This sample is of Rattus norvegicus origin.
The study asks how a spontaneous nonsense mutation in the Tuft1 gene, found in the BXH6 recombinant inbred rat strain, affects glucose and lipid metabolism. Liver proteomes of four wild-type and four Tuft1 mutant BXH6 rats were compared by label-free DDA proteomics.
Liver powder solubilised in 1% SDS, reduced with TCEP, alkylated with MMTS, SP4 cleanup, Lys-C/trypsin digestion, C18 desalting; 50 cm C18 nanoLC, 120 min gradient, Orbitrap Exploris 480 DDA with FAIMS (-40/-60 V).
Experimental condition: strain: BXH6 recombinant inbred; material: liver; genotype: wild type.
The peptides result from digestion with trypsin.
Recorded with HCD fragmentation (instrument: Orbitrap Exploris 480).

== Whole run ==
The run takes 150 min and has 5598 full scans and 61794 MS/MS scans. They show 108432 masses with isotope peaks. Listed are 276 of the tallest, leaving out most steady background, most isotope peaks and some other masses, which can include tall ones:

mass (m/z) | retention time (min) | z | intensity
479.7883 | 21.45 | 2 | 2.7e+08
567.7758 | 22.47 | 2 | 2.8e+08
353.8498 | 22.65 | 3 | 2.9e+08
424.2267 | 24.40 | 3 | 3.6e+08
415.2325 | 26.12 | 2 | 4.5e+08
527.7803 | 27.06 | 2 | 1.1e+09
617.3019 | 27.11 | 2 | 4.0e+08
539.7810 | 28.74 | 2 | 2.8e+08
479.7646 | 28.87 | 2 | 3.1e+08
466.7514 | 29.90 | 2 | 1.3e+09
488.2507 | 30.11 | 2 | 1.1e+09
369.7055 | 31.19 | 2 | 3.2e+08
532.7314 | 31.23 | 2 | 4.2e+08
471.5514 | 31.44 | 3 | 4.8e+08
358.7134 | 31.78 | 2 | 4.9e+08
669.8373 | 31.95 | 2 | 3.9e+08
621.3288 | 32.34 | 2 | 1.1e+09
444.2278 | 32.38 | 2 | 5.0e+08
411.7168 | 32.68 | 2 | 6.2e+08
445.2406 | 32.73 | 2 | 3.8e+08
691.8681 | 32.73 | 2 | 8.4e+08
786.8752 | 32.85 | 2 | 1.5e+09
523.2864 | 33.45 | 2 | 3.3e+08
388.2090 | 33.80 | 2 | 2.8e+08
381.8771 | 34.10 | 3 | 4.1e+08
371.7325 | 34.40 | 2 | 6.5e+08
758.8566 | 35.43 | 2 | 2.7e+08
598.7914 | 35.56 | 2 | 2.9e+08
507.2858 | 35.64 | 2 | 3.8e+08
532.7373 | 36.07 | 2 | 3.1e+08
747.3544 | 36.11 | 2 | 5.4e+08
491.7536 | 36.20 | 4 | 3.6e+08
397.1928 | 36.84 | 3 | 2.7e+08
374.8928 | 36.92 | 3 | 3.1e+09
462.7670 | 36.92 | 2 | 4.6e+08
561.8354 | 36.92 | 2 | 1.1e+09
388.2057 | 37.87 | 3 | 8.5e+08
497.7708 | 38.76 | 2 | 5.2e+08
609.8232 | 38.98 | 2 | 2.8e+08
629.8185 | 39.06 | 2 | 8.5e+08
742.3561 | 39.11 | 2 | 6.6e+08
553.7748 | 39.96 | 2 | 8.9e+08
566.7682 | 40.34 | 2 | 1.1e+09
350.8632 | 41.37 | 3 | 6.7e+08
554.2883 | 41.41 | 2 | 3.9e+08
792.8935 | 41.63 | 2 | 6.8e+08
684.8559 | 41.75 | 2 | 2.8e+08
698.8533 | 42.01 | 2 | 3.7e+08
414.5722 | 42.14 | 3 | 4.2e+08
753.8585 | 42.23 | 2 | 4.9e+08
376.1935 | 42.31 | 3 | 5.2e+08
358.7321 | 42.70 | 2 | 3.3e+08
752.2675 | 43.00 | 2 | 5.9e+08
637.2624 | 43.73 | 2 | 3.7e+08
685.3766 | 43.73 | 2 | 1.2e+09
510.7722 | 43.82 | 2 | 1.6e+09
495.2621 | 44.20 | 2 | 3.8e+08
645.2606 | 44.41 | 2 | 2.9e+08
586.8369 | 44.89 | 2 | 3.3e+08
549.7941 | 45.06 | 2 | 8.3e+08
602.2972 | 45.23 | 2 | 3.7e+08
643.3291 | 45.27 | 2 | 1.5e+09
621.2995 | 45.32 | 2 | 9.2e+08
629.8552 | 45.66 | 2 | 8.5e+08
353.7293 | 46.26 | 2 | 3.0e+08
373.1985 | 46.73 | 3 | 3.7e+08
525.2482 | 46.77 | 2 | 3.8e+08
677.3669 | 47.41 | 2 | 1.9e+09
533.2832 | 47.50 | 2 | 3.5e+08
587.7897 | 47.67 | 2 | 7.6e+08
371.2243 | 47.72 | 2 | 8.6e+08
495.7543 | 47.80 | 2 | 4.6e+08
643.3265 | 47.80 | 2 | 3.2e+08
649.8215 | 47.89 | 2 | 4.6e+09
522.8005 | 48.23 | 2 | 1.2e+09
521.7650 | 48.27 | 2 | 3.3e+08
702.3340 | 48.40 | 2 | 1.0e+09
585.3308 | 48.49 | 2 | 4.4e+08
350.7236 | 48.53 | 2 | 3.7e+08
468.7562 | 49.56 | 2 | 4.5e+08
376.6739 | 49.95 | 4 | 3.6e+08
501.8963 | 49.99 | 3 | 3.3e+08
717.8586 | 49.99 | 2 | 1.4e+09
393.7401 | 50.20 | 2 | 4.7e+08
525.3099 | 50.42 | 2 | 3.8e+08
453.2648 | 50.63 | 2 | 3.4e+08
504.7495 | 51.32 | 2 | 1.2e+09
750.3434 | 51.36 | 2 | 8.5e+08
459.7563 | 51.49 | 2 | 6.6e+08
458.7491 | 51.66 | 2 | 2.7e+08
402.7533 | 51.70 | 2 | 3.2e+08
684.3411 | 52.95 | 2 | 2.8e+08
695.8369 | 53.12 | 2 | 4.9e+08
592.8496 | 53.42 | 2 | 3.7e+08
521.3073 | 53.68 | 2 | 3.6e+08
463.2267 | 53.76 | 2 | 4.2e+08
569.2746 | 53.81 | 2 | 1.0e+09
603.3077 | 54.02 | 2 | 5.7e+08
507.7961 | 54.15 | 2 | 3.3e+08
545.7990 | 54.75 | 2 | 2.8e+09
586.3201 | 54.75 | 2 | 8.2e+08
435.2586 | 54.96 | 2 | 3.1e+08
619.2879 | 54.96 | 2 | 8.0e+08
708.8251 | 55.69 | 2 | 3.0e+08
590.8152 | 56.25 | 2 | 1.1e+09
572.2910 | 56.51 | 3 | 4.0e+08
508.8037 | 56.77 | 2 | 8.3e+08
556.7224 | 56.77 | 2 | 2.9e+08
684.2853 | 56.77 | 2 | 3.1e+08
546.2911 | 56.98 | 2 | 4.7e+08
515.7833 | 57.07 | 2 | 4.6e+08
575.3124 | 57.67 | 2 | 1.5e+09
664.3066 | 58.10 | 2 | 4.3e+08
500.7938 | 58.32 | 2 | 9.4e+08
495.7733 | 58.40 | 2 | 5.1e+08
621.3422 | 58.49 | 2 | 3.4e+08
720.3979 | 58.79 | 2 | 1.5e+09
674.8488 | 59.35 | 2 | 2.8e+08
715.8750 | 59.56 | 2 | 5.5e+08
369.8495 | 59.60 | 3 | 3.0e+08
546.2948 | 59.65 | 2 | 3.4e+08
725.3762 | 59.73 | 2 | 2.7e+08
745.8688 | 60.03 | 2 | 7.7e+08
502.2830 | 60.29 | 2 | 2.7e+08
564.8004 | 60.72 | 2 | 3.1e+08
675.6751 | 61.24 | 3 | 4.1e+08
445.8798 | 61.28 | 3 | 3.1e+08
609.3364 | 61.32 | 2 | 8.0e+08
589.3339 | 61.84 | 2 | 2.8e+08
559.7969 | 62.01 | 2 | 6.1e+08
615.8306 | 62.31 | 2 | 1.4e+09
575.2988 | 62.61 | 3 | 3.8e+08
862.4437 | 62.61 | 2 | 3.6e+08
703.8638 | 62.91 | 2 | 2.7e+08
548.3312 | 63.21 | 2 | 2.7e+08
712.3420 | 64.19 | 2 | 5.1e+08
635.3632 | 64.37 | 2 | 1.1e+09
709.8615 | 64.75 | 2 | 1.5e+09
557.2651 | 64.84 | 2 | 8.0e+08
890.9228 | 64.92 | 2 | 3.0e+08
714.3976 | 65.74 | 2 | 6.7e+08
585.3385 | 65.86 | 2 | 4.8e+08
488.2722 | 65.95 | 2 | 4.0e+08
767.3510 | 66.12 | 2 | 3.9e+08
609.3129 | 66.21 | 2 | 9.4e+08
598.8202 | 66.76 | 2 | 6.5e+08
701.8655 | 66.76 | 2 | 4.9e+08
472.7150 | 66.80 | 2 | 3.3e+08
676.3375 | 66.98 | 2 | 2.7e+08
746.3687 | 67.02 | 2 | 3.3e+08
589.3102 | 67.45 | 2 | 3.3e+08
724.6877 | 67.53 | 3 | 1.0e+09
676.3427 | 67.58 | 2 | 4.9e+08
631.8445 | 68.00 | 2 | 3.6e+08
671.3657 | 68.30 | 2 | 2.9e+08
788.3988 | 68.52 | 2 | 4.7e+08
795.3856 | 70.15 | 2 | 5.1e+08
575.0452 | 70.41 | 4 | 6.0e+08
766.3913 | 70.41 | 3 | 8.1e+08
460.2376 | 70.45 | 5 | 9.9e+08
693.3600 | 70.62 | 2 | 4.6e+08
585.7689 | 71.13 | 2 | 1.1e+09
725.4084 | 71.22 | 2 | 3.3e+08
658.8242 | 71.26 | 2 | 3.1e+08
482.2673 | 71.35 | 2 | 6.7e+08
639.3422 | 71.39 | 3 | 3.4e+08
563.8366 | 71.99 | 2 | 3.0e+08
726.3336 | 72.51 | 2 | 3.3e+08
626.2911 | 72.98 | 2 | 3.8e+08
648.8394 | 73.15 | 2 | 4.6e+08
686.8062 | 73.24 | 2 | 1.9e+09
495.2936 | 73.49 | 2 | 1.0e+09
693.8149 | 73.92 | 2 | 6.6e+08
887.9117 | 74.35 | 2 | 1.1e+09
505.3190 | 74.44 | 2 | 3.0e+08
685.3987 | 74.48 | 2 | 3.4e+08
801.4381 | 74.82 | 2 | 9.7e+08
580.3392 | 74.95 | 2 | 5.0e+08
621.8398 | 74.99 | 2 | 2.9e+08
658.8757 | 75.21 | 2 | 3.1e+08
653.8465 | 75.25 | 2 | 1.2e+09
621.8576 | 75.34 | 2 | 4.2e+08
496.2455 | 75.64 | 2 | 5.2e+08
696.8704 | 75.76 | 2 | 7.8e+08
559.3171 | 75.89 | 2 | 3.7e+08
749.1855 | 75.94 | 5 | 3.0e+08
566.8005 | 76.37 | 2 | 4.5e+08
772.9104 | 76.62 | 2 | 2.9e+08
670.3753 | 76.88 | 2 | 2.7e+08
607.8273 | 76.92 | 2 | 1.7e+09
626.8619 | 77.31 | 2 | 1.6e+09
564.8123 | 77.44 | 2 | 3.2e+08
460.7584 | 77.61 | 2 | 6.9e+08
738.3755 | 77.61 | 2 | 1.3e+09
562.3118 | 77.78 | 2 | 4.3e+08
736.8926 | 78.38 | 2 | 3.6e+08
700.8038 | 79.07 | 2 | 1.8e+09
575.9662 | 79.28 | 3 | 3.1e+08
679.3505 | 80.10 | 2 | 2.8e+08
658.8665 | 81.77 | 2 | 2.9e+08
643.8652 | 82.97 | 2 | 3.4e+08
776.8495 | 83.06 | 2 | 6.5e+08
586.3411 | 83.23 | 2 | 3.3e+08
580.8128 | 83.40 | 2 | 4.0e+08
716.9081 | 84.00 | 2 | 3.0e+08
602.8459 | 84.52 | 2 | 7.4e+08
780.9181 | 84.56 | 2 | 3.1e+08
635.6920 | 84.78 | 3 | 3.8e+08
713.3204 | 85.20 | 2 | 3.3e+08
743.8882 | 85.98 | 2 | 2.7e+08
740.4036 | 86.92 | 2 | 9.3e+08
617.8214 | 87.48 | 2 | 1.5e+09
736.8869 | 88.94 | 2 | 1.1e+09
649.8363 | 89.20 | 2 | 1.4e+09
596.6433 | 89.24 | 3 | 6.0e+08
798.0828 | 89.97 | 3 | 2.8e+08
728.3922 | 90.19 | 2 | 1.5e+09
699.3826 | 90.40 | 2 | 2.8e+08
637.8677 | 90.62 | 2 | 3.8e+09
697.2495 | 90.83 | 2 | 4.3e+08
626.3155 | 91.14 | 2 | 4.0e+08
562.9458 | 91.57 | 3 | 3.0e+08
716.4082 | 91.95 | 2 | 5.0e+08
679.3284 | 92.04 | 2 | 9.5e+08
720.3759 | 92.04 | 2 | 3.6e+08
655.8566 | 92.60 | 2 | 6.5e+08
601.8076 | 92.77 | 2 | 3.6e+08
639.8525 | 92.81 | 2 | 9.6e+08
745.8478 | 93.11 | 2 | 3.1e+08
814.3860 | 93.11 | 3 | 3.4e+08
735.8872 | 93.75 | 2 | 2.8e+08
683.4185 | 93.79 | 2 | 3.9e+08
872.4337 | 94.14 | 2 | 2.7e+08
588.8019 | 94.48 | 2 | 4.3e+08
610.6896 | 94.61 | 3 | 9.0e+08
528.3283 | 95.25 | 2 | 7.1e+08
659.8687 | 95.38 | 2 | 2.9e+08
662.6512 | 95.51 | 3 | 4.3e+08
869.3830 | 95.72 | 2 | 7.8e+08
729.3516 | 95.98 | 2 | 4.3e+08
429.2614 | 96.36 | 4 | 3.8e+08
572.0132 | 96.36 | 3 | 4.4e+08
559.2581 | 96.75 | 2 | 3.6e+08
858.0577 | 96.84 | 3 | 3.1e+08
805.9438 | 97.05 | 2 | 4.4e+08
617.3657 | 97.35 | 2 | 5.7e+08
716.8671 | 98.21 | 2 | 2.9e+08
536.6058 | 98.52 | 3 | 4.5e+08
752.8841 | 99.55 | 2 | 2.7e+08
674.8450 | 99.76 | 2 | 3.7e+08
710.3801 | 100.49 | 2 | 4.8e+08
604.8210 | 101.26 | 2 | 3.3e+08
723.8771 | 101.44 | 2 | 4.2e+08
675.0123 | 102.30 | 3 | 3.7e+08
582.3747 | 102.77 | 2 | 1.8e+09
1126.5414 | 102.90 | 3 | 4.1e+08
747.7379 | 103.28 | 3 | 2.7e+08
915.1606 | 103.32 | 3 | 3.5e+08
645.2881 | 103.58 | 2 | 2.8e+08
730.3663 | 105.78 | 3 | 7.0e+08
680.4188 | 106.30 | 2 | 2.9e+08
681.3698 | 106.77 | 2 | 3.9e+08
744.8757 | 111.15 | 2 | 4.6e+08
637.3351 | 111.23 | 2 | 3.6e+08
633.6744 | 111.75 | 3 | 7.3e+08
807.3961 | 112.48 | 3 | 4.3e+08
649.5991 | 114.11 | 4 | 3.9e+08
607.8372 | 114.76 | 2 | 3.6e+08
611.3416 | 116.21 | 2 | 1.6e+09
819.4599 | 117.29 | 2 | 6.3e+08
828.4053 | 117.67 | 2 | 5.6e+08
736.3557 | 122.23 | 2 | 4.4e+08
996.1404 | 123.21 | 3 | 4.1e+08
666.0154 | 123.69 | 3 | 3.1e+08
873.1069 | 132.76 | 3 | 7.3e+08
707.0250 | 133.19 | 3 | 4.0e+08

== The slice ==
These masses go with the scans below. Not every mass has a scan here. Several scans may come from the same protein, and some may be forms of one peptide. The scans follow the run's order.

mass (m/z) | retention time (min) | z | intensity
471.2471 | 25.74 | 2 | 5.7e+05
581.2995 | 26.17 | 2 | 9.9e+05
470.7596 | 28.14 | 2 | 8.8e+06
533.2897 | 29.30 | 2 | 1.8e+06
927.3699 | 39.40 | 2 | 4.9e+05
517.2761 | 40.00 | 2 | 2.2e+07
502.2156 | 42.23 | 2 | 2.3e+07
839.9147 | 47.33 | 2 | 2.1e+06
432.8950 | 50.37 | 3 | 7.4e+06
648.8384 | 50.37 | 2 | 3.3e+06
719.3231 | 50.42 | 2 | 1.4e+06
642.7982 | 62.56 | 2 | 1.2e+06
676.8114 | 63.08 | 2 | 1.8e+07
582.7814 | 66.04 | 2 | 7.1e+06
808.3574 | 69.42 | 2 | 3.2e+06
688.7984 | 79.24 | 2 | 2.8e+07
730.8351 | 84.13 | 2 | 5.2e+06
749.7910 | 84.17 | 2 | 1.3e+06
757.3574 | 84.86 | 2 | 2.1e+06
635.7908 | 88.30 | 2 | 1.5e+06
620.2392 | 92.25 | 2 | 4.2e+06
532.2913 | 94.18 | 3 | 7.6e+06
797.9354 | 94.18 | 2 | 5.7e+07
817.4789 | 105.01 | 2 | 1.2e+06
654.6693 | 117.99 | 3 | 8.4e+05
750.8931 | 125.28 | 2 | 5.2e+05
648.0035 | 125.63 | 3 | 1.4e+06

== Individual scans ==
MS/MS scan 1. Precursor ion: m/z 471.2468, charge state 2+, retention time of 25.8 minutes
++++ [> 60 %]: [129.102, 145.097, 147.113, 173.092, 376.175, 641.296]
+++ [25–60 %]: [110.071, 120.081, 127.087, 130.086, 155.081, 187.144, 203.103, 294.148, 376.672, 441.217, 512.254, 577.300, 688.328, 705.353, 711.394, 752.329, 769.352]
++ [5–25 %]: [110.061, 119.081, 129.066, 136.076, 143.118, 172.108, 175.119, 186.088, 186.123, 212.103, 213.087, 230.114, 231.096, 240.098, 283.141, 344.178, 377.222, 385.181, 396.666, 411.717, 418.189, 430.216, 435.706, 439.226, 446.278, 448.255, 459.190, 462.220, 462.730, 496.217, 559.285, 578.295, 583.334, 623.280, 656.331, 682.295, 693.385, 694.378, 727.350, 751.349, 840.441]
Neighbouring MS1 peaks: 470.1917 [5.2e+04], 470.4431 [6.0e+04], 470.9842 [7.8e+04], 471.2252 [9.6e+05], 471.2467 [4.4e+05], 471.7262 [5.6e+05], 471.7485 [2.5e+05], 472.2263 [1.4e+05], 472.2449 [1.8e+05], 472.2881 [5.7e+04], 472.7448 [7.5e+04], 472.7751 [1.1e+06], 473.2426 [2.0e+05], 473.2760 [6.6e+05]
Peaks accounted for:
  147.113 y1+ +K
  446.278 y3+ +WL
  583.334 y4+ +H
  711.394 y5+ +Q
  840.441 y6+ +E
  231.096 b2+ +TE
  496.217 b4+ +QH
  682.295 b5+ +W
  129.102 y1-H2O+
  130.086 y1-NH3+
  694.378 y5-NH3+
  411.717 y6-H2O++
  213.087 b2-H2O+
  240.098 b4-NH3++
  203.103 a2+
  462.730 precursor-NH3++
  110.071 imm(H)
Top hit: TEQHWLK
Probability correct: 0.99
Competing matches: nothing close
Another precursor seems to contribute: ATQEAFM[Oxidation]K, 2+, precursor 471.23. Ions: b2+ 173.092, y2+ 294.148, y3+ 441.217, y4+ 512.254, y5+ 641.296, y6+ 769.352

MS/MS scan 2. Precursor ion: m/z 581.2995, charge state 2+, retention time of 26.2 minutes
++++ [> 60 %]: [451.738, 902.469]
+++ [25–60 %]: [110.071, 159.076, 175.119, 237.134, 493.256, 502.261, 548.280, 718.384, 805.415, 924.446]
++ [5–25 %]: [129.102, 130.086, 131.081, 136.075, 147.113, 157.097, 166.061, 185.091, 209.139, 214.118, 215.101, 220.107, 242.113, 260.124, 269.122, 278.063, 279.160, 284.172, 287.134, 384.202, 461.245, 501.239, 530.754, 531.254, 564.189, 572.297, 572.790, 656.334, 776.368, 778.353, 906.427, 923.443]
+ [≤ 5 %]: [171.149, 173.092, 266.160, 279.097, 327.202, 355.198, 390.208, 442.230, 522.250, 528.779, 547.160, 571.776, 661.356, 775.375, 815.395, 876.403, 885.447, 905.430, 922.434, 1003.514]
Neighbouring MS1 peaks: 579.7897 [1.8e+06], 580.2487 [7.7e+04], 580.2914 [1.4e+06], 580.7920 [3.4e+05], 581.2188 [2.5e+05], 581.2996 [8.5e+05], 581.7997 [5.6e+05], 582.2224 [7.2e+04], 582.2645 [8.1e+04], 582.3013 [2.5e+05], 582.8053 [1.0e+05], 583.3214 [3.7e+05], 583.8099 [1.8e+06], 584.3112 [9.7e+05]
Peaks accounted for:
  175.119 y1+ +R
  390.208 y3+ +SQ
  461.245 y4+ +A
  548.280 y5+ +S
  661.356 y6+ +L
  718.384 y7+ +G
  805.415 y8+ +S
  902.469 y9+ +P
  451.738 y9++
  1003.514 y10+ +T
  502.261 y10++
  159.076 b2+ +SA
  260.124 b3+ +T
  531.254 y5-NH3+
  885.447 y9-NH3+
  493.256 y10-H2O++
  528.779 y11-H2O++
  242.113 b3-H2O+
  131.081 a2+
  157.097 int PS-CO
  173.092 int AT
  185.091 int PS
  269.122 int ASQ-H2O
  287.134 int ASQ
  355.198 int PSGL
  442.230 int PSGLS
Top hit: SATPSGLSASQR
Probability correct: 0.99
Competing matches: nothing close

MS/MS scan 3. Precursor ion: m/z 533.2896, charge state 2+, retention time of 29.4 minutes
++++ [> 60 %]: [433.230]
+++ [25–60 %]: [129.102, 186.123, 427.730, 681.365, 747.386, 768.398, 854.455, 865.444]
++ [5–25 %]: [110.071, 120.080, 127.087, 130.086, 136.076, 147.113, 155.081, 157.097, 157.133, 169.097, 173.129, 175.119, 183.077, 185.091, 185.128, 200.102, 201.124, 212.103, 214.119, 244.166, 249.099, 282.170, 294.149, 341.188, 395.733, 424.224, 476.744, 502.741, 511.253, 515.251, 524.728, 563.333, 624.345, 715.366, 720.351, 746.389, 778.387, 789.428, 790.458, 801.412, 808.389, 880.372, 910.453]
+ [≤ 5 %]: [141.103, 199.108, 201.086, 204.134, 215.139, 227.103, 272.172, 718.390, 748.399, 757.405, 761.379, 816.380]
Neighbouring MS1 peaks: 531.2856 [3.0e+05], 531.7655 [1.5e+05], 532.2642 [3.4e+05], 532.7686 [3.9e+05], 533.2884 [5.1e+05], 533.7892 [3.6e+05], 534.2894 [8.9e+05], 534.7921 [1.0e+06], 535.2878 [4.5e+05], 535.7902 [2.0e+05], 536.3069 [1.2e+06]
Peaks accounted for:
  175.119 y1+ +R
  272.172 y2+ +P
  624.345 y6+
  681.365 y7+ +G
  341.188 y7++
  768.398 y8+ +S
  865.444 y9+ +P
  433.230 y9++
  476.744 y10++ +S
  201.124 b2+ +LS
  424.224 b5-H2O+
  173.129 a2+
  212.103 int GPG
Top hit: LSPSGPGPTPR
Probability correct: 0.99
Competing matches: nothing close

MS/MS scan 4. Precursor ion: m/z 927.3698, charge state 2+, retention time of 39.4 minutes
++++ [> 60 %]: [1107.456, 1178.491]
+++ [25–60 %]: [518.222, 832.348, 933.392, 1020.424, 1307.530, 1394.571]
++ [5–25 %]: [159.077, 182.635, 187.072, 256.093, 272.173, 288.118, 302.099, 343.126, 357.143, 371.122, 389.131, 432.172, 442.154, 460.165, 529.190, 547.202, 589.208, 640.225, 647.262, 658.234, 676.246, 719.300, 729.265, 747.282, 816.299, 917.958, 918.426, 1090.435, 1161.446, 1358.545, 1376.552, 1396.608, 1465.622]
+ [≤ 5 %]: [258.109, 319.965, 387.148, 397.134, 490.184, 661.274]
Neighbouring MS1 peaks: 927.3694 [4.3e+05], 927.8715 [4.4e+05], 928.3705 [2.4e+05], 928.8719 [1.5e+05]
Peaks accounted for:
  272.173 y2+ +PR
  518.222 y4+ +PC[Methylthio]
  647.262 y5+ +E
  832.348 y7+ +GQ
  933.392 y8+ +T
  1020.424 y9+ +S
  1107.456 y10+ +S
  1178.491 y11+ +A
  1307.530 y12+ +E
  1394.571 y13+ +S
  1465.622 y14+ +A
  187.072 b2+ +AD
  302.099 b3+ +D
  389.131 b4+ +S
  460.165 b5+ +A
  547.202 b6+ +S
  676.246 b7+ +E
  747.282 b8+ +A
  1090.435 y10-NH3+
  1376.552 y13-H2O+
  371.122 b4-H2O+
  442.154 b5-H2O+
  529.190 b6-H2O+
  658.234 b7-H2O+
  729.265 b8-H2O+
  816.299 b9-H2O+
  159.077 a2+
  432.172 a5+
  258.109 int QE
  288.118 int ASE
Top hit: ADDSASEASSTGQEPC[Methylthio]PR
Probability correct: 0.99
Competing matches: nothing close

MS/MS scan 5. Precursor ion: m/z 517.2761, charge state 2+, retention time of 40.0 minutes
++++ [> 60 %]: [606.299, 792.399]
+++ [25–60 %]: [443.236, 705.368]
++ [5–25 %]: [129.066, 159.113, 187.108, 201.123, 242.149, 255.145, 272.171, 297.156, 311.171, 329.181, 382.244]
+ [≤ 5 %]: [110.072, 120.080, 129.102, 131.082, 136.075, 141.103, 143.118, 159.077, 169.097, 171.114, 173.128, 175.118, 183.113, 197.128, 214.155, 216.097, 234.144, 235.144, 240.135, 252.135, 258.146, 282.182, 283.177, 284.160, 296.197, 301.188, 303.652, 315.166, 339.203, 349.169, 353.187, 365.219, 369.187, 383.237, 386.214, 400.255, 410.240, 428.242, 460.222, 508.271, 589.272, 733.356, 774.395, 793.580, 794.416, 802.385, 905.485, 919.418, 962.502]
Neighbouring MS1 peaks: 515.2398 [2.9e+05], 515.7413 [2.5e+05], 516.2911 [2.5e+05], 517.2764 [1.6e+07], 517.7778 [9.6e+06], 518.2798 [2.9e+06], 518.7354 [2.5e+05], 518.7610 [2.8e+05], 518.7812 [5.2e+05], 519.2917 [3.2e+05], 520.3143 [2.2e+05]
Peaks accounted for:
  175.118 y1+ +R
  272.171 y2+ +P
  386.214 y3+ +N
  443.236 y4+ +G
  606.299 y5+ +Y
  303.652 y5++
  705.368 y6+ +V
  353.187 y6++
  792.399 y7+ +S
  905.485 y8+ +L
  962.502 y9+ +G
  129.066 b2+ +AG
  242.149 b3+ +L
  329.181 b4+ +S
  255.145 y2-NH3+
  369.187 y3-NH3+
  589.272 y5-NH3+
  774.395 y7-H2O+
  311.171 b4-H2O+
  410.240 b5-H2O+
  214.155 a3+
  301.188 a4+
  508.271 precursor-H2O++
  143.118 int GL-CO
  159.113 int SV-CO
  169.097 int SV-H2O
  171.114 int GL
  173.128 int LS-CO
  183.113 int LS-H2O
  187.108 int SV
  201.123 int LS
  240.135 int GLS-H2O
  258.146 int GLS
  136.075 imm(Y)
Top hit: AGLSVYGNPR
Probability correct: 0.99
Competing matches: nothing close

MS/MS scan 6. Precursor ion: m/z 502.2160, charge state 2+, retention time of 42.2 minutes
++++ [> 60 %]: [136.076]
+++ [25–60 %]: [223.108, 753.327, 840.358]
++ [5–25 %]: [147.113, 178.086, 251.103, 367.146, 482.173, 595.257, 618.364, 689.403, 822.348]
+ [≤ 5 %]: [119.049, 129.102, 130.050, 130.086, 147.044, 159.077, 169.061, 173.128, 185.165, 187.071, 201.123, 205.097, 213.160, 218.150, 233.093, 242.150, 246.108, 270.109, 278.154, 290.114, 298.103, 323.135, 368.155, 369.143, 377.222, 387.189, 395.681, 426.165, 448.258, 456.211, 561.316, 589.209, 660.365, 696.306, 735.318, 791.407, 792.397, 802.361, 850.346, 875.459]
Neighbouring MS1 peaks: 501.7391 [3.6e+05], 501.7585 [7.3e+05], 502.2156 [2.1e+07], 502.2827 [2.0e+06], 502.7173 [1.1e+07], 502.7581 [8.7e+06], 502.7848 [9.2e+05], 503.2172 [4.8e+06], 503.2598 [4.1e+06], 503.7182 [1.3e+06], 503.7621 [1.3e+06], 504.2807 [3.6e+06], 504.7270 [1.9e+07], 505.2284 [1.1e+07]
Peaks accounted for:
  147.113 y1+ +K
  218.150 y2+ +A
  367.146 y3+ +C[Methylthio]
  482.173 y4+ +D
  595.257 y5+ +L
  696.306 y6+ +T
  753.327 y7+ +G
  840.358 y8+ +S
  251.103 b2+ +YS
  129.102 y1-H2O+
  130.086 y1-NH3+
  201.123 y2-NH3+
  735.318 y7-H2O+
  822.348 y8-H2O+
  233.093 b2-H2O+
  290.114 b3-H2O+
  223.108 a2+
  159.077 int GT
  246.108 int SGT
  387.189 int GTLD
  136.076 imm(Y)
Top hit: YSGTLDC[Methylthio]AK
Probability correct: 0.99
Competing matches: nothing close

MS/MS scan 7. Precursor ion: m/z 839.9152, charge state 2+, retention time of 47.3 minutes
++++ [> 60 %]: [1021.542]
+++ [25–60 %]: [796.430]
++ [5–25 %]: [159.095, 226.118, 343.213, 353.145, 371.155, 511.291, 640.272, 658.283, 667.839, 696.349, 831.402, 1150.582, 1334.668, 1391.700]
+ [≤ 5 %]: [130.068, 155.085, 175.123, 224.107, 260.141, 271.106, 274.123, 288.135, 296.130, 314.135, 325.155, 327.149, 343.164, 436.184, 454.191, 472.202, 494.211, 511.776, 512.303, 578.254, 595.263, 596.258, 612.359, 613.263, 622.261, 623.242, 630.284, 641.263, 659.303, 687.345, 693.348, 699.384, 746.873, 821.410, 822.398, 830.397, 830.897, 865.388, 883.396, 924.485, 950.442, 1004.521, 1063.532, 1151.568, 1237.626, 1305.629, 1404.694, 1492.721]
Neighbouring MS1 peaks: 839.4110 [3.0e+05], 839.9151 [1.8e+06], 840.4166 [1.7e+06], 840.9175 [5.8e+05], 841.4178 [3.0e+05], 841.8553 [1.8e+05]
Peaks accounted for:
  343.213 y3+ +PAR
  511.291 y5+ +PA
  699.384 y7+ +ST
  796.430 y8+ +P
  924.485 y9+ +Q
  1021.542 y10+ +P
  1150.582 y11+ +E
  1237.626 y12+ +S
  1334.668 y13+ +P
  667.839 y13++
  1391.700 y14+ +G
  696.349 y14++
  1492.721 y15+ +T
  746.873 y15++
  288.135 b2+ +WT
  658.283 b6+
  883.396 b8+ +PQ
  1004.521 y10-NH3+
  687.345 y14-H2O++
  327.149 b3-H2O+
  640.272 b6-H2O+
  865.388 b8-H2O+
  260.141 a2+
  630.284 a6+
  830.897 precursor-H2O++
  831.402 precursor-NH3++
  226.118 int PQ
  314.135 int PSE
  343.164 int TGPS
  371.155 int GPSE
Top hit: WTGPSEPQPSTPAPAR
Probability correct: 0.99
Competing matches: nothing close

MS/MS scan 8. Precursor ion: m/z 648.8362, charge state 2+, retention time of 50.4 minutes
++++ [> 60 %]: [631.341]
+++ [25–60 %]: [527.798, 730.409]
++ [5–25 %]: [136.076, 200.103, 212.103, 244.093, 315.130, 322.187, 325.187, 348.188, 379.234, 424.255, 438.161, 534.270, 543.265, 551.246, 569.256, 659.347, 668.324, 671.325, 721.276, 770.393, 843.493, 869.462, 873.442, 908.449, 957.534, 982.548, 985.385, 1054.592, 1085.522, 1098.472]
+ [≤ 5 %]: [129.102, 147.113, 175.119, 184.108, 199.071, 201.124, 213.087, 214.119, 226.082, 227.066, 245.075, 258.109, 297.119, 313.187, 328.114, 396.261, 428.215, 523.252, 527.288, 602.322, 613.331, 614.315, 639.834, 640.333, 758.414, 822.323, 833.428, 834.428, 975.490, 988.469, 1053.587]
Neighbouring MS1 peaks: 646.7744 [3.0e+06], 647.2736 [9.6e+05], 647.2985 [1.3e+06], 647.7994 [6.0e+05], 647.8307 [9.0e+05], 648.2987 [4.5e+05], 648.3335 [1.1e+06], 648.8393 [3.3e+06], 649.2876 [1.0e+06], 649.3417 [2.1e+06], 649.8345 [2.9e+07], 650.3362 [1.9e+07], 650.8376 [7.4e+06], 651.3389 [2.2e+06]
Peaks accounted for:
  175.119 y1+ +R
  322.187 y2+ +F
  534.270 y4+ +PD
  671.325 y5+ +H
  770.393 y6+ +V
  869.462 y7+ +V
  982.548 y8+ +I
  1053.587 y9+ +A
  244.093 b2+ +EN
  315.130 b3+ +A
  428.215 b4+ +I
  527.288 b5+ +V
  975.490 b9+
  226.082 b2-H2O+
  227.066 b2-NH3+
  297.119 b3-H2O+
  639.834 precursor-H2O++
  640.333 precursor-NH3++
Top hit: ENAIVVHPDFR
Probability correct: 0.99
Competing matches: nothing close
Another precursor seems to contribute: EDPNLVPSVSNK, 2+, precursor 649.83. Ions: y1+ 147.113, b2+ 245.075, y3+ 348.188, b5+ 569.256, y6+ 631.341, b6+ 668.324, y7+ 730.409, y8+ 843.493, y9+ 957.534, y10+ 1054.592

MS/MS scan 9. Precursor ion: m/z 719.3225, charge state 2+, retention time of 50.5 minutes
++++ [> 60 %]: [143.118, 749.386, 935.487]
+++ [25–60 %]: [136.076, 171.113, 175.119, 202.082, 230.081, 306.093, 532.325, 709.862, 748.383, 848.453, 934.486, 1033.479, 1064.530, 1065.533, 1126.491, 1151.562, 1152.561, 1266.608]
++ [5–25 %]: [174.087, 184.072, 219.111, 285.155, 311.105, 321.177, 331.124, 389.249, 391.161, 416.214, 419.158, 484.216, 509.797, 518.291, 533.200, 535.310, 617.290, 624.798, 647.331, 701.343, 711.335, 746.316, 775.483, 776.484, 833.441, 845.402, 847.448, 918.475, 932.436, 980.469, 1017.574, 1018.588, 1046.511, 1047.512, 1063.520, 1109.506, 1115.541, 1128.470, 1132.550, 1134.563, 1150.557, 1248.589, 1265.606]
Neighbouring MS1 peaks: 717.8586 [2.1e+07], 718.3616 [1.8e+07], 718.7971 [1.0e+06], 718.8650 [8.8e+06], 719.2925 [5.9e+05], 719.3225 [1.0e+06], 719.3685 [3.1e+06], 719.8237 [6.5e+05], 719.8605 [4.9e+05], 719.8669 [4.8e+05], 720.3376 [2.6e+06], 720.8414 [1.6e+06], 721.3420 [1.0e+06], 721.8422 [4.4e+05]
Peaks accounted for:
  416.214 y4+
  617.290 y6+ +SN
  845.402 y8+ +VE
  932.436 y9+ +S
  1033.479 y10+ +T
  1132.550 y11+ +V
  306.093 b3+ +GC[Methylthio]V
Top hit: GC[Methylthio]VVTSVESNPDGK
Probability correct: 0.90
Competing matches: nothing close
Another precursor seems to contribute: GLNSESVTEETLR, 2+, precursor 717.86. Ions: b2+ 171.113, y1+ 175.119, b3+ 285.155, y3+ 389.249, y4+ 518.291, y6+ 748.383, y7+ 847.448, y8+ 934.486, y10+ 1150.557

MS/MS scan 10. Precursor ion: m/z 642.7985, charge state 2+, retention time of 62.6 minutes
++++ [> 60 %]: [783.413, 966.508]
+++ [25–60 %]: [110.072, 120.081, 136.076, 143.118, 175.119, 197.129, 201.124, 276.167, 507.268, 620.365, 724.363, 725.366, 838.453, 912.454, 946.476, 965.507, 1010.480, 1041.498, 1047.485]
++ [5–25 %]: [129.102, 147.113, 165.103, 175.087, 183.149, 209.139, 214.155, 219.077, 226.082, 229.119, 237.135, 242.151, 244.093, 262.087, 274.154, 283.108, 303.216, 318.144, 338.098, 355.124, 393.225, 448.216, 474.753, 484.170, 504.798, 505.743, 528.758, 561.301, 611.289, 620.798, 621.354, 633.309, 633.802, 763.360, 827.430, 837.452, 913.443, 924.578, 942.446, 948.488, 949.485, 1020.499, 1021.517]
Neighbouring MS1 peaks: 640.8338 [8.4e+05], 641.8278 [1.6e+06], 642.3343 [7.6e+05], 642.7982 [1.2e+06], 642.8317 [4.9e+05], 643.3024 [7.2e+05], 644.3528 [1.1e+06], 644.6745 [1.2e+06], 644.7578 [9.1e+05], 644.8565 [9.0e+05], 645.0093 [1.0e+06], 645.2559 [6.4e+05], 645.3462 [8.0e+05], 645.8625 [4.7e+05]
Peaks accounted for:
  175.119 y1+ +R
  393.225 y3+ +FA
  507.268 y4+ +N
  783.413 y6+ +YL
  912.454 y7+ +E
  1041.498 y8+ +E
  244.093 b2+ +EN
  448.216 y7-NH3++
  226.082 b2-H2O+
  355.124 b3-H2O+
  484.170 b4-H2O+
  120.081 imm(F)
  136.076 imm(Y)
Top hit: ENEEYLNFAR
Probability correct: 0.99
Competing matches: nothing close

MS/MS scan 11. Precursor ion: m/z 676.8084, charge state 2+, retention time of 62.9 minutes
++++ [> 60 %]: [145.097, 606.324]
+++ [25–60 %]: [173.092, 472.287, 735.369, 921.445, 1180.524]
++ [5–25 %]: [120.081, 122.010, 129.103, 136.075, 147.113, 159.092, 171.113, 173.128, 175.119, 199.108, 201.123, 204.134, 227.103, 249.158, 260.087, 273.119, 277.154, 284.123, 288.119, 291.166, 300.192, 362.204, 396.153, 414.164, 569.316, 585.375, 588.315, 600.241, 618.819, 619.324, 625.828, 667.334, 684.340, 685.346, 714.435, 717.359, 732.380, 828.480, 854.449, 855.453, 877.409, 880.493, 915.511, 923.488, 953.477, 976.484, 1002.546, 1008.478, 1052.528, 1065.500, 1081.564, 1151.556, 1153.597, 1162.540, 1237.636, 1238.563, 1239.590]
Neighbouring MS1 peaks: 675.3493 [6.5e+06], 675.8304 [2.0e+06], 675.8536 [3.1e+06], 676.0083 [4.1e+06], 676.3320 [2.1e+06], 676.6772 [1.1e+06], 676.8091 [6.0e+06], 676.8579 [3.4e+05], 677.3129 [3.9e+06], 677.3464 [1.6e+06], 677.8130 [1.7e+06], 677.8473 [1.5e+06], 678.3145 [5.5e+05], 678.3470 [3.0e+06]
Peaks accounted for:
  147.113 y1+ +K
  204.134 y2+ +G
  291.166 y3+ +S
  362.204 y4+ +A
  606.324 y6+ +PF
  735.369 y7+ +E
  921.445 y8+ +W
  1008.478 y9+ +S
  1065.500 y10+ +G
  1180.524 y11+ +D
  173.092 b2+ +TA
  288.119 b3+ +D
  129.103 y1-H2O+
  588.315 y6-H2O+
  717.359 y7-H2O+
  414.164 b5-H2O+
  600.241 b6-H2O+
  145.097 a2+
  199.108 int EP-CO
  227.103 int EP
  260.087 int DGS
  120.081 imm(F)
  159.092 imm(W)
Top hit: TADGSWEPFASGK
Probability correct: 0.99
Competing matches: nothing close

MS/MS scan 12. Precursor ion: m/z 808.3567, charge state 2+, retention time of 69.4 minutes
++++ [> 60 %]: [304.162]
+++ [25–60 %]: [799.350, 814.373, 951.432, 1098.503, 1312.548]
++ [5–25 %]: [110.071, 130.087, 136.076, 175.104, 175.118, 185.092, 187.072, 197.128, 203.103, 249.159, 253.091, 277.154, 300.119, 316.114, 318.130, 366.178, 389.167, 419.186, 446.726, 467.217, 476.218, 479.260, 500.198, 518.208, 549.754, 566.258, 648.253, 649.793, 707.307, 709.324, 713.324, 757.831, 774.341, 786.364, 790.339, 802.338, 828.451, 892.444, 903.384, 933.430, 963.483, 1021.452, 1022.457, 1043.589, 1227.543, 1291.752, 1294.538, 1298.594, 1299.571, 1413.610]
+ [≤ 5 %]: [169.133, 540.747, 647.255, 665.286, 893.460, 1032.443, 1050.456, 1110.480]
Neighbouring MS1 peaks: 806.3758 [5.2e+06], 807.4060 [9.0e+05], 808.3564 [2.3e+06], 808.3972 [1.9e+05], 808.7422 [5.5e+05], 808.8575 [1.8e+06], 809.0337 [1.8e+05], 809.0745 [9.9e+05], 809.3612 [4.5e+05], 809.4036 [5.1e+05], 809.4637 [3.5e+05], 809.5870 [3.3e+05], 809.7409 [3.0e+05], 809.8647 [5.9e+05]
Peaks accounted for:
  175.118 y1+ +R
  304.162 y2+ +E
  419.186 y3+ +D
  566.258 y4+ +F
  713.324 y5+ +F
  814.373 y6+ +T
  951.432 y7+ +H
  476.218 y7++
  1098.503 y8+ +F
  549.754 y8++
  1227.543 y9+ +E
  649.793 y10++ +A
  1413.610 y11+ +D
  707.307 y11++
  757.831 y12++ +T
  203.103 b2+ +TT
  318.130 b3+ +D
  389.167 b4+ +A
  518.208 b5+ +E
  802.338 b7+ +FH
  903.384 b8+ +T
  1050.456 b9+ +F
  1312.548 b11+ +FD
  933.430 y7-H2O+
  467.217 y7-H2O++
  540.747 y8-H2O++
  185.092 b2-H2O+
  300.119 b3-H2O+
  500.198 b5-H2O+
  1032.443 b9-H2O+
  1294.538 b11-H2O+
  774.341 a7+
  1022.457 a9+
  799.350 precursor-H2O++
  187.072 int DA
  316.114 int DAE
  110.071 imm(H)
Top hit: TTDAEFHTFFDER
Probability correct: 0.99
Competing matches: nothing close

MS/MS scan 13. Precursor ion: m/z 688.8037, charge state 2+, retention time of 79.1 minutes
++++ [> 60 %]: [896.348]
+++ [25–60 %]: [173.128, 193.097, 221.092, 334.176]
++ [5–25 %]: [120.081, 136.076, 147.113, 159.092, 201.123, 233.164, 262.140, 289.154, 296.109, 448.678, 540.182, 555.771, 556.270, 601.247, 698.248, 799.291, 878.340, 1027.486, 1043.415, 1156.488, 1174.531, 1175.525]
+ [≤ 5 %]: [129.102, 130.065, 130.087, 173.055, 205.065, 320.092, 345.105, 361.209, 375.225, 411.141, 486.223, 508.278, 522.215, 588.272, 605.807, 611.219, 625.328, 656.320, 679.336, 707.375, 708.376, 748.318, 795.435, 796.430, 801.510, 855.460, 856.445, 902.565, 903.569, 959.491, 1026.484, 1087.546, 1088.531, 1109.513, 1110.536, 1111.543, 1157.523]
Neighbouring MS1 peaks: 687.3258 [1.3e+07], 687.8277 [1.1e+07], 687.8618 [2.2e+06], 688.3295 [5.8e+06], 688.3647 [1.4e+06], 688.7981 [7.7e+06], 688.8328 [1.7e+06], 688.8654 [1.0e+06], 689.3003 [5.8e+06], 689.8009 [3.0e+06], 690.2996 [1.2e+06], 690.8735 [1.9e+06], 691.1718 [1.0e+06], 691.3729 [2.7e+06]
Peaks accounted for:
  147.113 y1+ +K
  296.109 y2+ +C[Methylthio]
  411.141 y3+ +D
  540.182 y4+ +E
  611.219 y5+ +A
  698.248 y6+ +S
  799.291 y7+ +T
  896.348 y8+ +P
  448.678 y8++
  1043.415 y9+ +F
  522.215 y9++
  1156.488 y10+ +L
  221.092 b2+ +GY
  334.176 b3+ +L
  679.336 b6+ +FPT
  129.102 y1-H2O+
  130.087 y1-NH3+
  878.340 y8-H2O+
  193.097 a2+
  601.247 int PTSAED
  120.081 imm(F)
  136.076 imm(Y)
Top hit: GYLFPTSAEDC[Methylthio]K
Probability correct: 0.90
Competing matches: nothing close
Another precursor seems to contribute: TVM[Oxidation]GDFAQFVDK, 2+, precursor 687.33. Ions: b2+ 201.123, y2+ 262.140, y3+ 361.209, y4+ 508.278, y6+ 707.375, y9+ 1026.484

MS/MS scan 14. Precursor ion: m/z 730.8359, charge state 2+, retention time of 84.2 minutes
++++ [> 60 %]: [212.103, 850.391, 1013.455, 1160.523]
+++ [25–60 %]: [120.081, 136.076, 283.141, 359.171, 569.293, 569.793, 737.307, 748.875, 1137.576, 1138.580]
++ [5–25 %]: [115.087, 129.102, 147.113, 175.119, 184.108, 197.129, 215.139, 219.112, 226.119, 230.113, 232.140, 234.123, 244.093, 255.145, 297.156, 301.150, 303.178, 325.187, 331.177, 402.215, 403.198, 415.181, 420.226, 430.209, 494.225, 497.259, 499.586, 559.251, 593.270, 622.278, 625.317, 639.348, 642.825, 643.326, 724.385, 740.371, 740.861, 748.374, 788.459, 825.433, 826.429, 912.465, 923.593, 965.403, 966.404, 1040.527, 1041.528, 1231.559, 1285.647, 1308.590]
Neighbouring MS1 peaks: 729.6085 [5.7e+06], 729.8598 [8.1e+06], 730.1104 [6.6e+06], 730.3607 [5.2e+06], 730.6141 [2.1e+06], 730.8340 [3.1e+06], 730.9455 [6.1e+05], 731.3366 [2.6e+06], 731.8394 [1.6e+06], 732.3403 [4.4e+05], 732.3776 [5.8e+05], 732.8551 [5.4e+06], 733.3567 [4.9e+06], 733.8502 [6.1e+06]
Peaks accounted for:
  175.119 y1+ +R
  494.225 y4+ +C[Methylthio]AV
  622.278 y5+ +Q
  737.307 y6+ +D
  850.391 y7+ +I
  1013.455 y8+ +Y
  1160.523 y9+ +F
  1231.559 y10+ +A
  230.113 b3+ +AGT
  301.150 b4+ +A
  212.103 b3-H2O+
  283.141 b4-H2O+
  430.209 b5-H2O+
  593.270 b6-H2O+
  219.112 int AF
  244.093 int DQ
  120.081 imm(F)
  136.076 imm(Y)
Top hit: AGTAFYIDQC[Methylthio]AVR
Probability correct: 0.99
Competing matches: nothing close

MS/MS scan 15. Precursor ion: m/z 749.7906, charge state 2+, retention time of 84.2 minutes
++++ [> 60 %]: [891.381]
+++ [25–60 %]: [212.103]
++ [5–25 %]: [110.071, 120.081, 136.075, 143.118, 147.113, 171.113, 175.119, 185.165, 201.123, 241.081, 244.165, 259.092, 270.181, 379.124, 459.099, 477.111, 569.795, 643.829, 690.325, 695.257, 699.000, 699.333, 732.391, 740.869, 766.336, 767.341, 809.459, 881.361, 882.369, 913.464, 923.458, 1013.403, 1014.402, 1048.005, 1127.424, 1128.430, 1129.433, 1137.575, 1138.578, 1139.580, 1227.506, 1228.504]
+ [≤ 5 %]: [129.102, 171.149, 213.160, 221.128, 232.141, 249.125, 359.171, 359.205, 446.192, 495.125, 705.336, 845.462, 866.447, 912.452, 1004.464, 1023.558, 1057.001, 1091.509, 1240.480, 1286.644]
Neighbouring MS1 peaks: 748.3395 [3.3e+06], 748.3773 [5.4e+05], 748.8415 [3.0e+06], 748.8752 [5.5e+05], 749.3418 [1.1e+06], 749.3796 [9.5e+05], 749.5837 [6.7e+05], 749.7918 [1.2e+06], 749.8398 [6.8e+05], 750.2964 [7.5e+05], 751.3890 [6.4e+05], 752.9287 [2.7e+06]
Peaks accounted for:
  175.119 y1+ +R
  232.141 y2+ +G
  695.257 y6+
  891.381 y8+ +PV
  446.192 y8++
  1004.464 y9+ +I
  1091.509 y10+ +S
  1240.480 y11+ +C[Methylthio]
  259.092 b2+ +EE
  495.125 b4+ +C[Methylthio]S
  241.081 b2-H2O+
  477.111 b4-H2O+
Top hit: EEC[Methylthio]SIPVC[Methylthio]GQEGR
Probability correct: 0.99
Competing matches: nothing close
Another precursor seems to contribute: GLVVDMDGFEEER, 2+, precursor 748.34. Ions: b2+ 171.113, b3+ 270.181, y6+ 766.336, y7+ 881.361, y9+ 1127.424

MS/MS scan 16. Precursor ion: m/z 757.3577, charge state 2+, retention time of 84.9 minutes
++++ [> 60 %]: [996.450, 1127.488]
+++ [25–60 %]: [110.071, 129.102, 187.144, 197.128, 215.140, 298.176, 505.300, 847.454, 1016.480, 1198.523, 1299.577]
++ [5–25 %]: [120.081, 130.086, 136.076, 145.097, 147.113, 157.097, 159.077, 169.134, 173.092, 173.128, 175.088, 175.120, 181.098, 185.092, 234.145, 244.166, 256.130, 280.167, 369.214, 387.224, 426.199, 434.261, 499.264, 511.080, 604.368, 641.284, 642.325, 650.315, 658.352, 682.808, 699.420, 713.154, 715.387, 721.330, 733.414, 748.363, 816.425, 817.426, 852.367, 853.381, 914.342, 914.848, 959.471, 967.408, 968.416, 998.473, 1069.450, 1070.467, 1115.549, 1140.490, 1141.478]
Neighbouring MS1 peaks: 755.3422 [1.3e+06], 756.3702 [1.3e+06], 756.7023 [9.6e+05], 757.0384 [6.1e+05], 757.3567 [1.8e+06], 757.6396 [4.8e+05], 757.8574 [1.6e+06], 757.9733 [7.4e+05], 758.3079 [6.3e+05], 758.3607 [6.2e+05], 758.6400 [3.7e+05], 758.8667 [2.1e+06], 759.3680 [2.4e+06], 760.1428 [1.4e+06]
Peaks accounted for:
  147.113 y1+ +K
  234.145 y2+ +S
  434.261 y4+ +SL
  505.300 y5+ +A
  604.368 y6+ +V
  733.414 y7+ +E
  847.454 y8+ +N
  996.450 y9+ +C[Methylthio]
  1127.488 y10+ +M
  1198.523 y11+ +A
  1299.577 y12+ +T
  215.140 b2+ +LT
  387.224 b4+ +TA
  129.102 y1-H2O+
  130.086 y1-NH3+
  641.284 y12-H2O++
  197.128 b2-H2O+
  298.176 b3-H2O+
  369.214 b4-H2O+
  187.144 a2+
  145.097 int TA-CO
  159.077 int AS
  173.092 int TA
Top hit: LTTAMC[Methylthio]NEVASLSK
Probability correct: 0.99
Competing matches: nothing close

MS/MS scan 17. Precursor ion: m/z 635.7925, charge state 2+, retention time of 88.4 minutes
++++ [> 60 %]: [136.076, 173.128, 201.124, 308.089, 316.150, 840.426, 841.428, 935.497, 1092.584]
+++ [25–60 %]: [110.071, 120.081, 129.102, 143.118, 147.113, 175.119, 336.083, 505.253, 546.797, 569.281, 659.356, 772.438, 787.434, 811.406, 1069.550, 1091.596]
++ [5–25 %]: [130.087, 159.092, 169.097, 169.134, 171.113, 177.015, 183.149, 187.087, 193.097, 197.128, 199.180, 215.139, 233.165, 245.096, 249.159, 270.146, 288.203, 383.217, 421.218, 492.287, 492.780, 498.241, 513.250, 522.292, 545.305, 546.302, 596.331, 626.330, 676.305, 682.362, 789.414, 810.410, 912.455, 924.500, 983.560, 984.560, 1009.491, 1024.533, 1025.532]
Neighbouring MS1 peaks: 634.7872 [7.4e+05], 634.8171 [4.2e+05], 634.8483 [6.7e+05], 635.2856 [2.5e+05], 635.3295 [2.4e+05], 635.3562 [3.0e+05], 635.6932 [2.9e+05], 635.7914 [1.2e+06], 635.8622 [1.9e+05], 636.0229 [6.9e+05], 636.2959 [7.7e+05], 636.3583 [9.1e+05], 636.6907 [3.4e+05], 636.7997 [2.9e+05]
Peaks accounted for:
  147.113 y1+ +K
  522.292 y4+ +DFL
  659.356 y5+ +H
  772.438 y6+ +I
  935.497 y7+ +Y
  336.083 b2+ +C[Methylthio]W
  129.102 y1-H2O+
  130.087 y1-NH3+
  308.089 a2+
  513.250 int IHDF
  110.071 imm(H)
  120.081 imm(F)
  136.076 imm(Y)
  159.092 imm(W)
Top hit: C[Methylthio]WYIHDFLK
Probability correct: 0.99
Competing matches: nothing close

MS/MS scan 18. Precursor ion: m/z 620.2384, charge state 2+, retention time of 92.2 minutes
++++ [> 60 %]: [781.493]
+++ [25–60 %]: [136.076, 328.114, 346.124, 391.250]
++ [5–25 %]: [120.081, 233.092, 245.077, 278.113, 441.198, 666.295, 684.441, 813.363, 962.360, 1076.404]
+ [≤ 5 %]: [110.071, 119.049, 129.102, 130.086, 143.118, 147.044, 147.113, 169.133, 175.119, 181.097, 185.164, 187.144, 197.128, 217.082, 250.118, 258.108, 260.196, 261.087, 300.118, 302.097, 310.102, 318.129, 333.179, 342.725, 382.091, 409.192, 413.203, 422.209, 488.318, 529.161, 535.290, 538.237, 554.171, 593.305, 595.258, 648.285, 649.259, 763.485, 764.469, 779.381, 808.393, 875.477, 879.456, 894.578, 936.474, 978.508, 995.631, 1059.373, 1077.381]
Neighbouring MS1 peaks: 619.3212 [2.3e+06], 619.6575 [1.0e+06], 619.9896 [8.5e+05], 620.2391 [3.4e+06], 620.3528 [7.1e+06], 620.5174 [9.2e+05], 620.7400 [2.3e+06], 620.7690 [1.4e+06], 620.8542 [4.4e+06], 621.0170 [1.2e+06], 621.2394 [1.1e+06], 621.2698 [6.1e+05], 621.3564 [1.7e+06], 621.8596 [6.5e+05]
Peaks accounted for:
  147.113 y1+ +K
  260.196 y2+ +L
  409.192 y3+ +C[Methylthio]
  538.237 y4+ +E
  666.295 y5+ +Q
  813.363 y6+ +F
  962.360 y7+ +C[Methylthio]
  1076.404 y8+ +N
  278.113 b2+ +YN
  129.102 y1-H2O+
  130.086 y1-NH3+
  648.285 y5-H2O+
  1059.373 y8-NH3+
  261.087 b2-NH3+
  250.118 a2+
  554.171 int C[Methylthio]FQE
  120.081 imm(F)
  136.076 imm(Y)
Top hit: YNC[Methylthio]FQEC[Methylthio]LK
Probability correct: 0.99
Competing matches: nothing close
Another precursor seems to contribute: DETIPPVSLLR, 2+, precursor 620.35. Ions: y1+ 175.119, b2+ 245.077, b3+ 346.124, y4+ 488.318, y6+ 684.441, y7+ 781.493, y8+ 894.578

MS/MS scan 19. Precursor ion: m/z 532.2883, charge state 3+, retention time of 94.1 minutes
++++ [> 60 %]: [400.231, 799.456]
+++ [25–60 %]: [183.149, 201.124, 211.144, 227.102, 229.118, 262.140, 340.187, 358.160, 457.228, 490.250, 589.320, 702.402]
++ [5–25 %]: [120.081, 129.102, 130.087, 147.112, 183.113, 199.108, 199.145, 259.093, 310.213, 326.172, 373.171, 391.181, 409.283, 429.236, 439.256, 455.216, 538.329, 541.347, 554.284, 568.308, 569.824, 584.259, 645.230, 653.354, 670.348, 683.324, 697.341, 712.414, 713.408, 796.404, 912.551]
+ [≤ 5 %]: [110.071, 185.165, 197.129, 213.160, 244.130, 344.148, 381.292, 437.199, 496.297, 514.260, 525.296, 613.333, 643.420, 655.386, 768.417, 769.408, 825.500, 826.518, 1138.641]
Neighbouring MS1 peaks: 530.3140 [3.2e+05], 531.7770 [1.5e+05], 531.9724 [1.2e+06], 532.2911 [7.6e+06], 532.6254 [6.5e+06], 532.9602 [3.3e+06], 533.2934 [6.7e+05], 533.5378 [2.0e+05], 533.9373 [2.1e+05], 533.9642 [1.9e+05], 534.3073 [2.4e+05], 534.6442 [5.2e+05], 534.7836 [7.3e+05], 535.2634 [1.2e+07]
Peaks accounted for:
  147.112 y1+ +K
  262.140 y2+ +D
  391.181 y3+ +E
  490.250 y4+ +V
  589.320 y5+ +V
  702.402 y6+ +L
  799.456 y7+ +P
  400.231 y7++
  912.551 y8+ +L
  1138.641 y10+ +PE
  569.824 y10++
  229.118 b2+ +VE
  358.160 b3+ +E
  457.228 b4+ +V
  554.284 b5+ +P
  683.324 b6+ +E
  796.404 b7+ +L
  129.102 y1-H2O+
  130.087 y1-NH3+
  244.130 y2-H2O+
  373.171 y3-H2O+
  201.124 a2+
  429.236 a4+
  768.417 a7+
  183.149 int LP-CO
  185.165 int LV-CO
  197.129 int VP
  199.108 int PE-CO
  199.145 int VV
  211.144 int LP
  213.160 int LV
  227.102 int PE
  259.093 int EE
  310.213 int PLV
  326.172 int EVP
  340.187 int PEL
  409.283 int PLVV
  439.256 int VPEL
  455.216 int EEVP
  653.354 int PLVVED
Top hit: VEEVPELPLVVEDK
Probability correct: 0.90
Competing matches: nothing close

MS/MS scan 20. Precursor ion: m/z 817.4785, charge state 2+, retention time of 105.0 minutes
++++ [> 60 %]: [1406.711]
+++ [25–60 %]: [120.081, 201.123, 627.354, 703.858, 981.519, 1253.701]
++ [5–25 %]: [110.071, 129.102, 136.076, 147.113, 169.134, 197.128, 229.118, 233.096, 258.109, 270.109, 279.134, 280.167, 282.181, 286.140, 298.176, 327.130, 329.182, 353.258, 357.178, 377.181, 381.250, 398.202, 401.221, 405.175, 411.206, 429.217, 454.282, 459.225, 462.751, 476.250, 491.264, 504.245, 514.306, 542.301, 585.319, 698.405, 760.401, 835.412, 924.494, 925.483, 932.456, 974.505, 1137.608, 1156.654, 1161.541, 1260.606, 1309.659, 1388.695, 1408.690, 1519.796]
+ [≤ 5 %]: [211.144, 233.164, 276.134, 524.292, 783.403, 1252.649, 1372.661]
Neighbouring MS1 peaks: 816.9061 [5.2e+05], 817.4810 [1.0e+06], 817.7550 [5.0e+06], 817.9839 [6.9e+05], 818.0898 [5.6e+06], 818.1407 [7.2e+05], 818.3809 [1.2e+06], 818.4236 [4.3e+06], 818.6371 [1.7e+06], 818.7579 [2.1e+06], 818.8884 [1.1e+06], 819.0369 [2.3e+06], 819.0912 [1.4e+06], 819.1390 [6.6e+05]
Peaks accounted for:
  1156.654 y11+
  1253.701 y12+ +P
  627.354 y12++
  282.181 b3+ +APL
  381.250 b4+ +V
  353.258 a4+
  120.081 imm(F)
Top hit: APLVPPGSPVVNALFR
Probability correct: 0.45
Competing matches: nothing close

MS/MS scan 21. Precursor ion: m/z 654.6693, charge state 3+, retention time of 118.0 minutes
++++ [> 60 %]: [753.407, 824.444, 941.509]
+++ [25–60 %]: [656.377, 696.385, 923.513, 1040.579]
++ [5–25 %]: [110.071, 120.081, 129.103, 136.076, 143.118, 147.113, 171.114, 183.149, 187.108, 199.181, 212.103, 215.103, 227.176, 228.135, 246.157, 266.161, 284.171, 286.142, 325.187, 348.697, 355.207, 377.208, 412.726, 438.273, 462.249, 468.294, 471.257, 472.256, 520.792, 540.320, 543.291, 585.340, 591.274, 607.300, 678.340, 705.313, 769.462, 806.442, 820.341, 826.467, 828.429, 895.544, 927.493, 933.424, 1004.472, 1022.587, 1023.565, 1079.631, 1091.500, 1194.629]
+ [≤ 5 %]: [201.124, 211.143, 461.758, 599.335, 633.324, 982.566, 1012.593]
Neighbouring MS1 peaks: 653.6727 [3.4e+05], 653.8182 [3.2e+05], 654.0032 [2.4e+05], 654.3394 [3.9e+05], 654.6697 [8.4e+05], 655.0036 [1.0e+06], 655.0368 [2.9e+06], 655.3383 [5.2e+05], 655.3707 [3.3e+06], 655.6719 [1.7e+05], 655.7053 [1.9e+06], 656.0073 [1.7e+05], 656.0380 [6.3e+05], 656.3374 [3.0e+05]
Peaks accounted for:
  246.157 y2+ +AR
  591.274 y5+ +ESE
  705.313 y6+ +N
  820.341 y7+ +D
  933.424 y8+ +L
  1004.472 y9+ +A
  1091.500 y10+ +S
  227.176 b2+ +IL
  199.181 a2+
Top hit: ILLLDMATSALDNESEAR
Probability correct: 0.90
Competing matches: nothing close

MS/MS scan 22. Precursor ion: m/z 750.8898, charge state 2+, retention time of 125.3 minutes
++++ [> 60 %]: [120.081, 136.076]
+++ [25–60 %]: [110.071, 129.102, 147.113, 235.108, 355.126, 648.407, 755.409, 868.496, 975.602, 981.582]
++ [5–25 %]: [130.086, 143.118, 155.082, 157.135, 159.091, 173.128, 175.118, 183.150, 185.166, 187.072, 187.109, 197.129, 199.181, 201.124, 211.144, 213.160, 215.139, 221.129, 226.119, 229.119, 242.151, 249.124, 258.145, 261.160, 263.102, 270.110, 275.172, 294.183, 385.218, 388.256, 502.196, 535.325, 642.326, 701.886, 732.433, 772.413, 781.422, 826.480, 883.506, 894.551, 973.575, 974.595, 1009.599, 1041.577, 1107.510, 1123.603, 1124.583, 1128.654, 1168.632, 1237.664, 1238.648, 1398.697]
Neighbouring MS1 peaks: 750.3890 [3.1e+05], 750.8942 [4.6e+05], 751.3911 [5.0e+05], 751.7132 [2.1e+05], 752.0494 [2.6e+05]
Peaks accounted for:
  147.113 y1+ +K
  294.183 y2+ +F
  642.326 y5+ +NFS
  755.409 y6+ +L
  868.496 y7+ +L
  981.582 y8+ +I
  1128.654 y9+ +F
  187.072 b2+ +EG
  129.102 y1-H2O+
  130.086 y1-NH3+
  355.126 b4-H2O+
  502.196 b5-H2O+
  120.081 imm(F)
Top hit: EGADFILLNFSFK
Probability correct: 0.99
Competing matches: nothing close

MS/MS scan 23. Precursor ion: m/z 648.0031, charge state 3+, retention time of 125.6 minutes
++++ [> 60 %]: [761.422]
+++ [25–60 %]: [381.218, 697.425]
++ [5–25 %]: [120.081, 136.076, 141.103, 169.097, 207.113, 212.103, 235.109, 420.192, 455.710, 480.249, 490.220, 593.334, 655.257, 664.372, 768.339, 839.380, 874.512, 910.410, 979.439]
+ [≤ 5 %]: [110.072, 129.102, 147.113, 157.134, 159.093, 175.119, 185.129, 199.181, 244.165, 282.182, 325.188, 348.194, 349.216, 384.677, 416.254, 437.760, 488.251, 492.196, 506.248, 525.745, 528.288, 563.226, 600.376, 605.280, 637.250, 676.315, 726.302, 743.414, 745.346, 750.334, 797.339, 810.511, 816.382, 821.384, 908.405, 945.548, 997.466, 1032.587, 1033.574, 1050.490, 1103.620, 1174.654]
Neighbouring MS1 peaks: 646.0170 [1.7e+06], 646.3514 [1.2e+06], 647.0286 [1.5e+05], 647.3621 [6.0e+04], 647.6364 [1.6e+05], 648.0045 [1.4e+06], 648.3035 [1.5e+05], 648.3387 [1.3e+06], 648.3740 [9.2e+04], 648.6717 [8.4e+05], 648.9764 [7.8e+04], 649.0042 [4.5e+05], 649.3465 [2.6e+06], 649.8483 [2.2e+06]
Peaks accounted for:
  147.113 y1+ +K
  480.249 y4+ +VM[Oxidation]S
  593.334 y5+ +L
  664.372 y6+ +A
  761.422 y7+ +P
  381.218 y7++
  874.512 y8+ +L
  437.760 y8++
  945.548 y9+ +A
  1032.587 y10+ +S
  1103.620 y11+ +A
  1174.654 y12+ +A
  235.109 b2+ +YA
  348.194 b3+ +I
  655.257 b6+ +C[Methylthio]SA
  768.339 b7+ +L
  839.380 b8+ +A
  910.410 b9+ +A
  997.466 b10+ +S
  129.102 y1-H2O+
  416.254 y4-CH4SO+
  600.376 y6-CH4SO+
  697.425 y7-CH4SO+
  743.414 y7-H2O+
  349.216 y7-CH4SO++
  810.511 y8-CH4SO+
  637.250 b6-H2O+
  750.334 b7-H2O+
  821.384 b8-H2O+
  979.439 b10-H2O+
  1050.490 b11-H2O+
  207.113 a2+
  141.103 int PA-CO
  157.134 int AI-CO
  169.097 int PA
  185.129 int AI
  282.182 int ALP
  528.288 int PALVM[Oxidation]
  136.076 imm(Y)
Top hit: YAIC[Methylthio]SALAASALPALVM[Oxidation]SK
Probability correct: 0.99
Competing matches: nothing close

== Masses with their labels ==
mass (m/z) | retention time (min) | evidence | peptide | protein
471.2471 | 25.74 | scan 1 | TEQHWLK | Klhdc4
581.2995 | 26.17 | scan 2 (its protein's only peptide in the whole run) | SATPSGLSASQR | Camlg (rests on one peptide)
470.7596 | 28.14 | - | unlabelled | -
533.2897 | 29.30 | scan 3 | LSPSGPGPTPR | Klhdc4
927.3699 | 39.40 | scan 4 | ADDSASEASSTGQEPC[Methylthio]PR | Klhdc4
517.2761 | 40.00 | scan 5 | AGLSVYGNPR | Slc37a4
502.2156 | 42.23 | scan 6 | YSGTLDC[Methylthio]AK | Slc25a20
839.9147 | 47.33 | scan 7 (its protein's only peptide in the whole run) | WTGPSEPQPSTPAPAR | Tmem82 (rests on one peptide)
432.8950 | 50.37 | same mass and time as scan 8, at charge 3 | ENAIVVHPDFR | Vwa8
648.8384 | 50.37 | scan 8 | ENAIVVHPDFR | Vwa8
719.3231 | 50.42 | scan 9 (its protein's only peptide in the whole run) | GC[Methylthio]VVTSVESNPDGK | Plek (rests on one peptide)
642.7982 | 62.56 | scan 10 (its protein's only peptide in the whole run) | ENEEYLNFAR | Cybb (rests on one peptide)
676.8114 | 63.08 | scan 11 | TADGSWEPFASGK | Ttr
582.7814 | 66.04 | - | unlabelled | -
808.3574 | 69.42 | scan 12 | TTDAEFHTFFDER | F2
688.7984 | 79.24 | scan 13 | GYLFPTSAEDC[Methylthio]K | Dhcr7
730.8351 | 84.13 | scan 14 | AGTAFYIDQC[Methylthio]AVR | Vwa8
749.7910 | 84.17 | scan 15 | EEC[Methylthio]SIPVC[Methylthio]GQEGR | F2
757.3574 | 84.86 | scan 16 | LTTAMC[Methylthio]NEVASLSK | Fam114a1
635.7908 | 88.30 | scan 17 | C[Methylthio]WYIHDFLK | Ufc1
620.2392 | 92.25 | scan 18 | YNC[Methylthio]FQEC[Methylthio]LK | Iars1
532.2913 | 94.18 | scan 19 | VEEVPELPLVVEDK | Rpl4
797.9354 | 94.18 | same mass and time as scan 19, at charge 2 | VEEVPELPLVVEDK | Rpl4
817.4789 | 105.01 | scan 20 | APLVPPGSPVVNALFR (only a guess) | Isyna1, if the peptide is right
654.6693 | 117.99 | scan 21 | ILLLDMATSALDNESEAR | Abcb11
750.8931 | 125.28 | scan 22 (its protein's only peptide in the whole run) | EGADFILLNFSFK | Ube2q1 (rests on one peptide)
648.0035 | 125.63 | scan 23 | YAIC[Methylthio]SALAASALPALVM[Oxidation]SK | Rpl4

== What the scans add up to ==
- Scans 1, 3 and 4: 3 peptides of Kelch domain containing 4 (Klhdc4, D3ZU48). These scans cover residues 310-320, 504-521 and 633-639 of its 678 residues.
- Scans 8 and 14: 2 peptides of von Willebrand factor A domain-containing protein 8 (Vwa8, A0A0G2K3W1). These scans cover residues 152-164 and 887-897 of its 1905 residues.
- Scans 12 and 15: 2 peptides of Prothrombin (F2, P18292). These scans cover residues 180-192 and 311-323 of its 617 residues.
- Scans 19 and 23: 2 peptides of Large ribosomal subunit protein uL4 (Rpl4, P50878). These scans cover residues 122-140 and 144-157 of its 421 residues.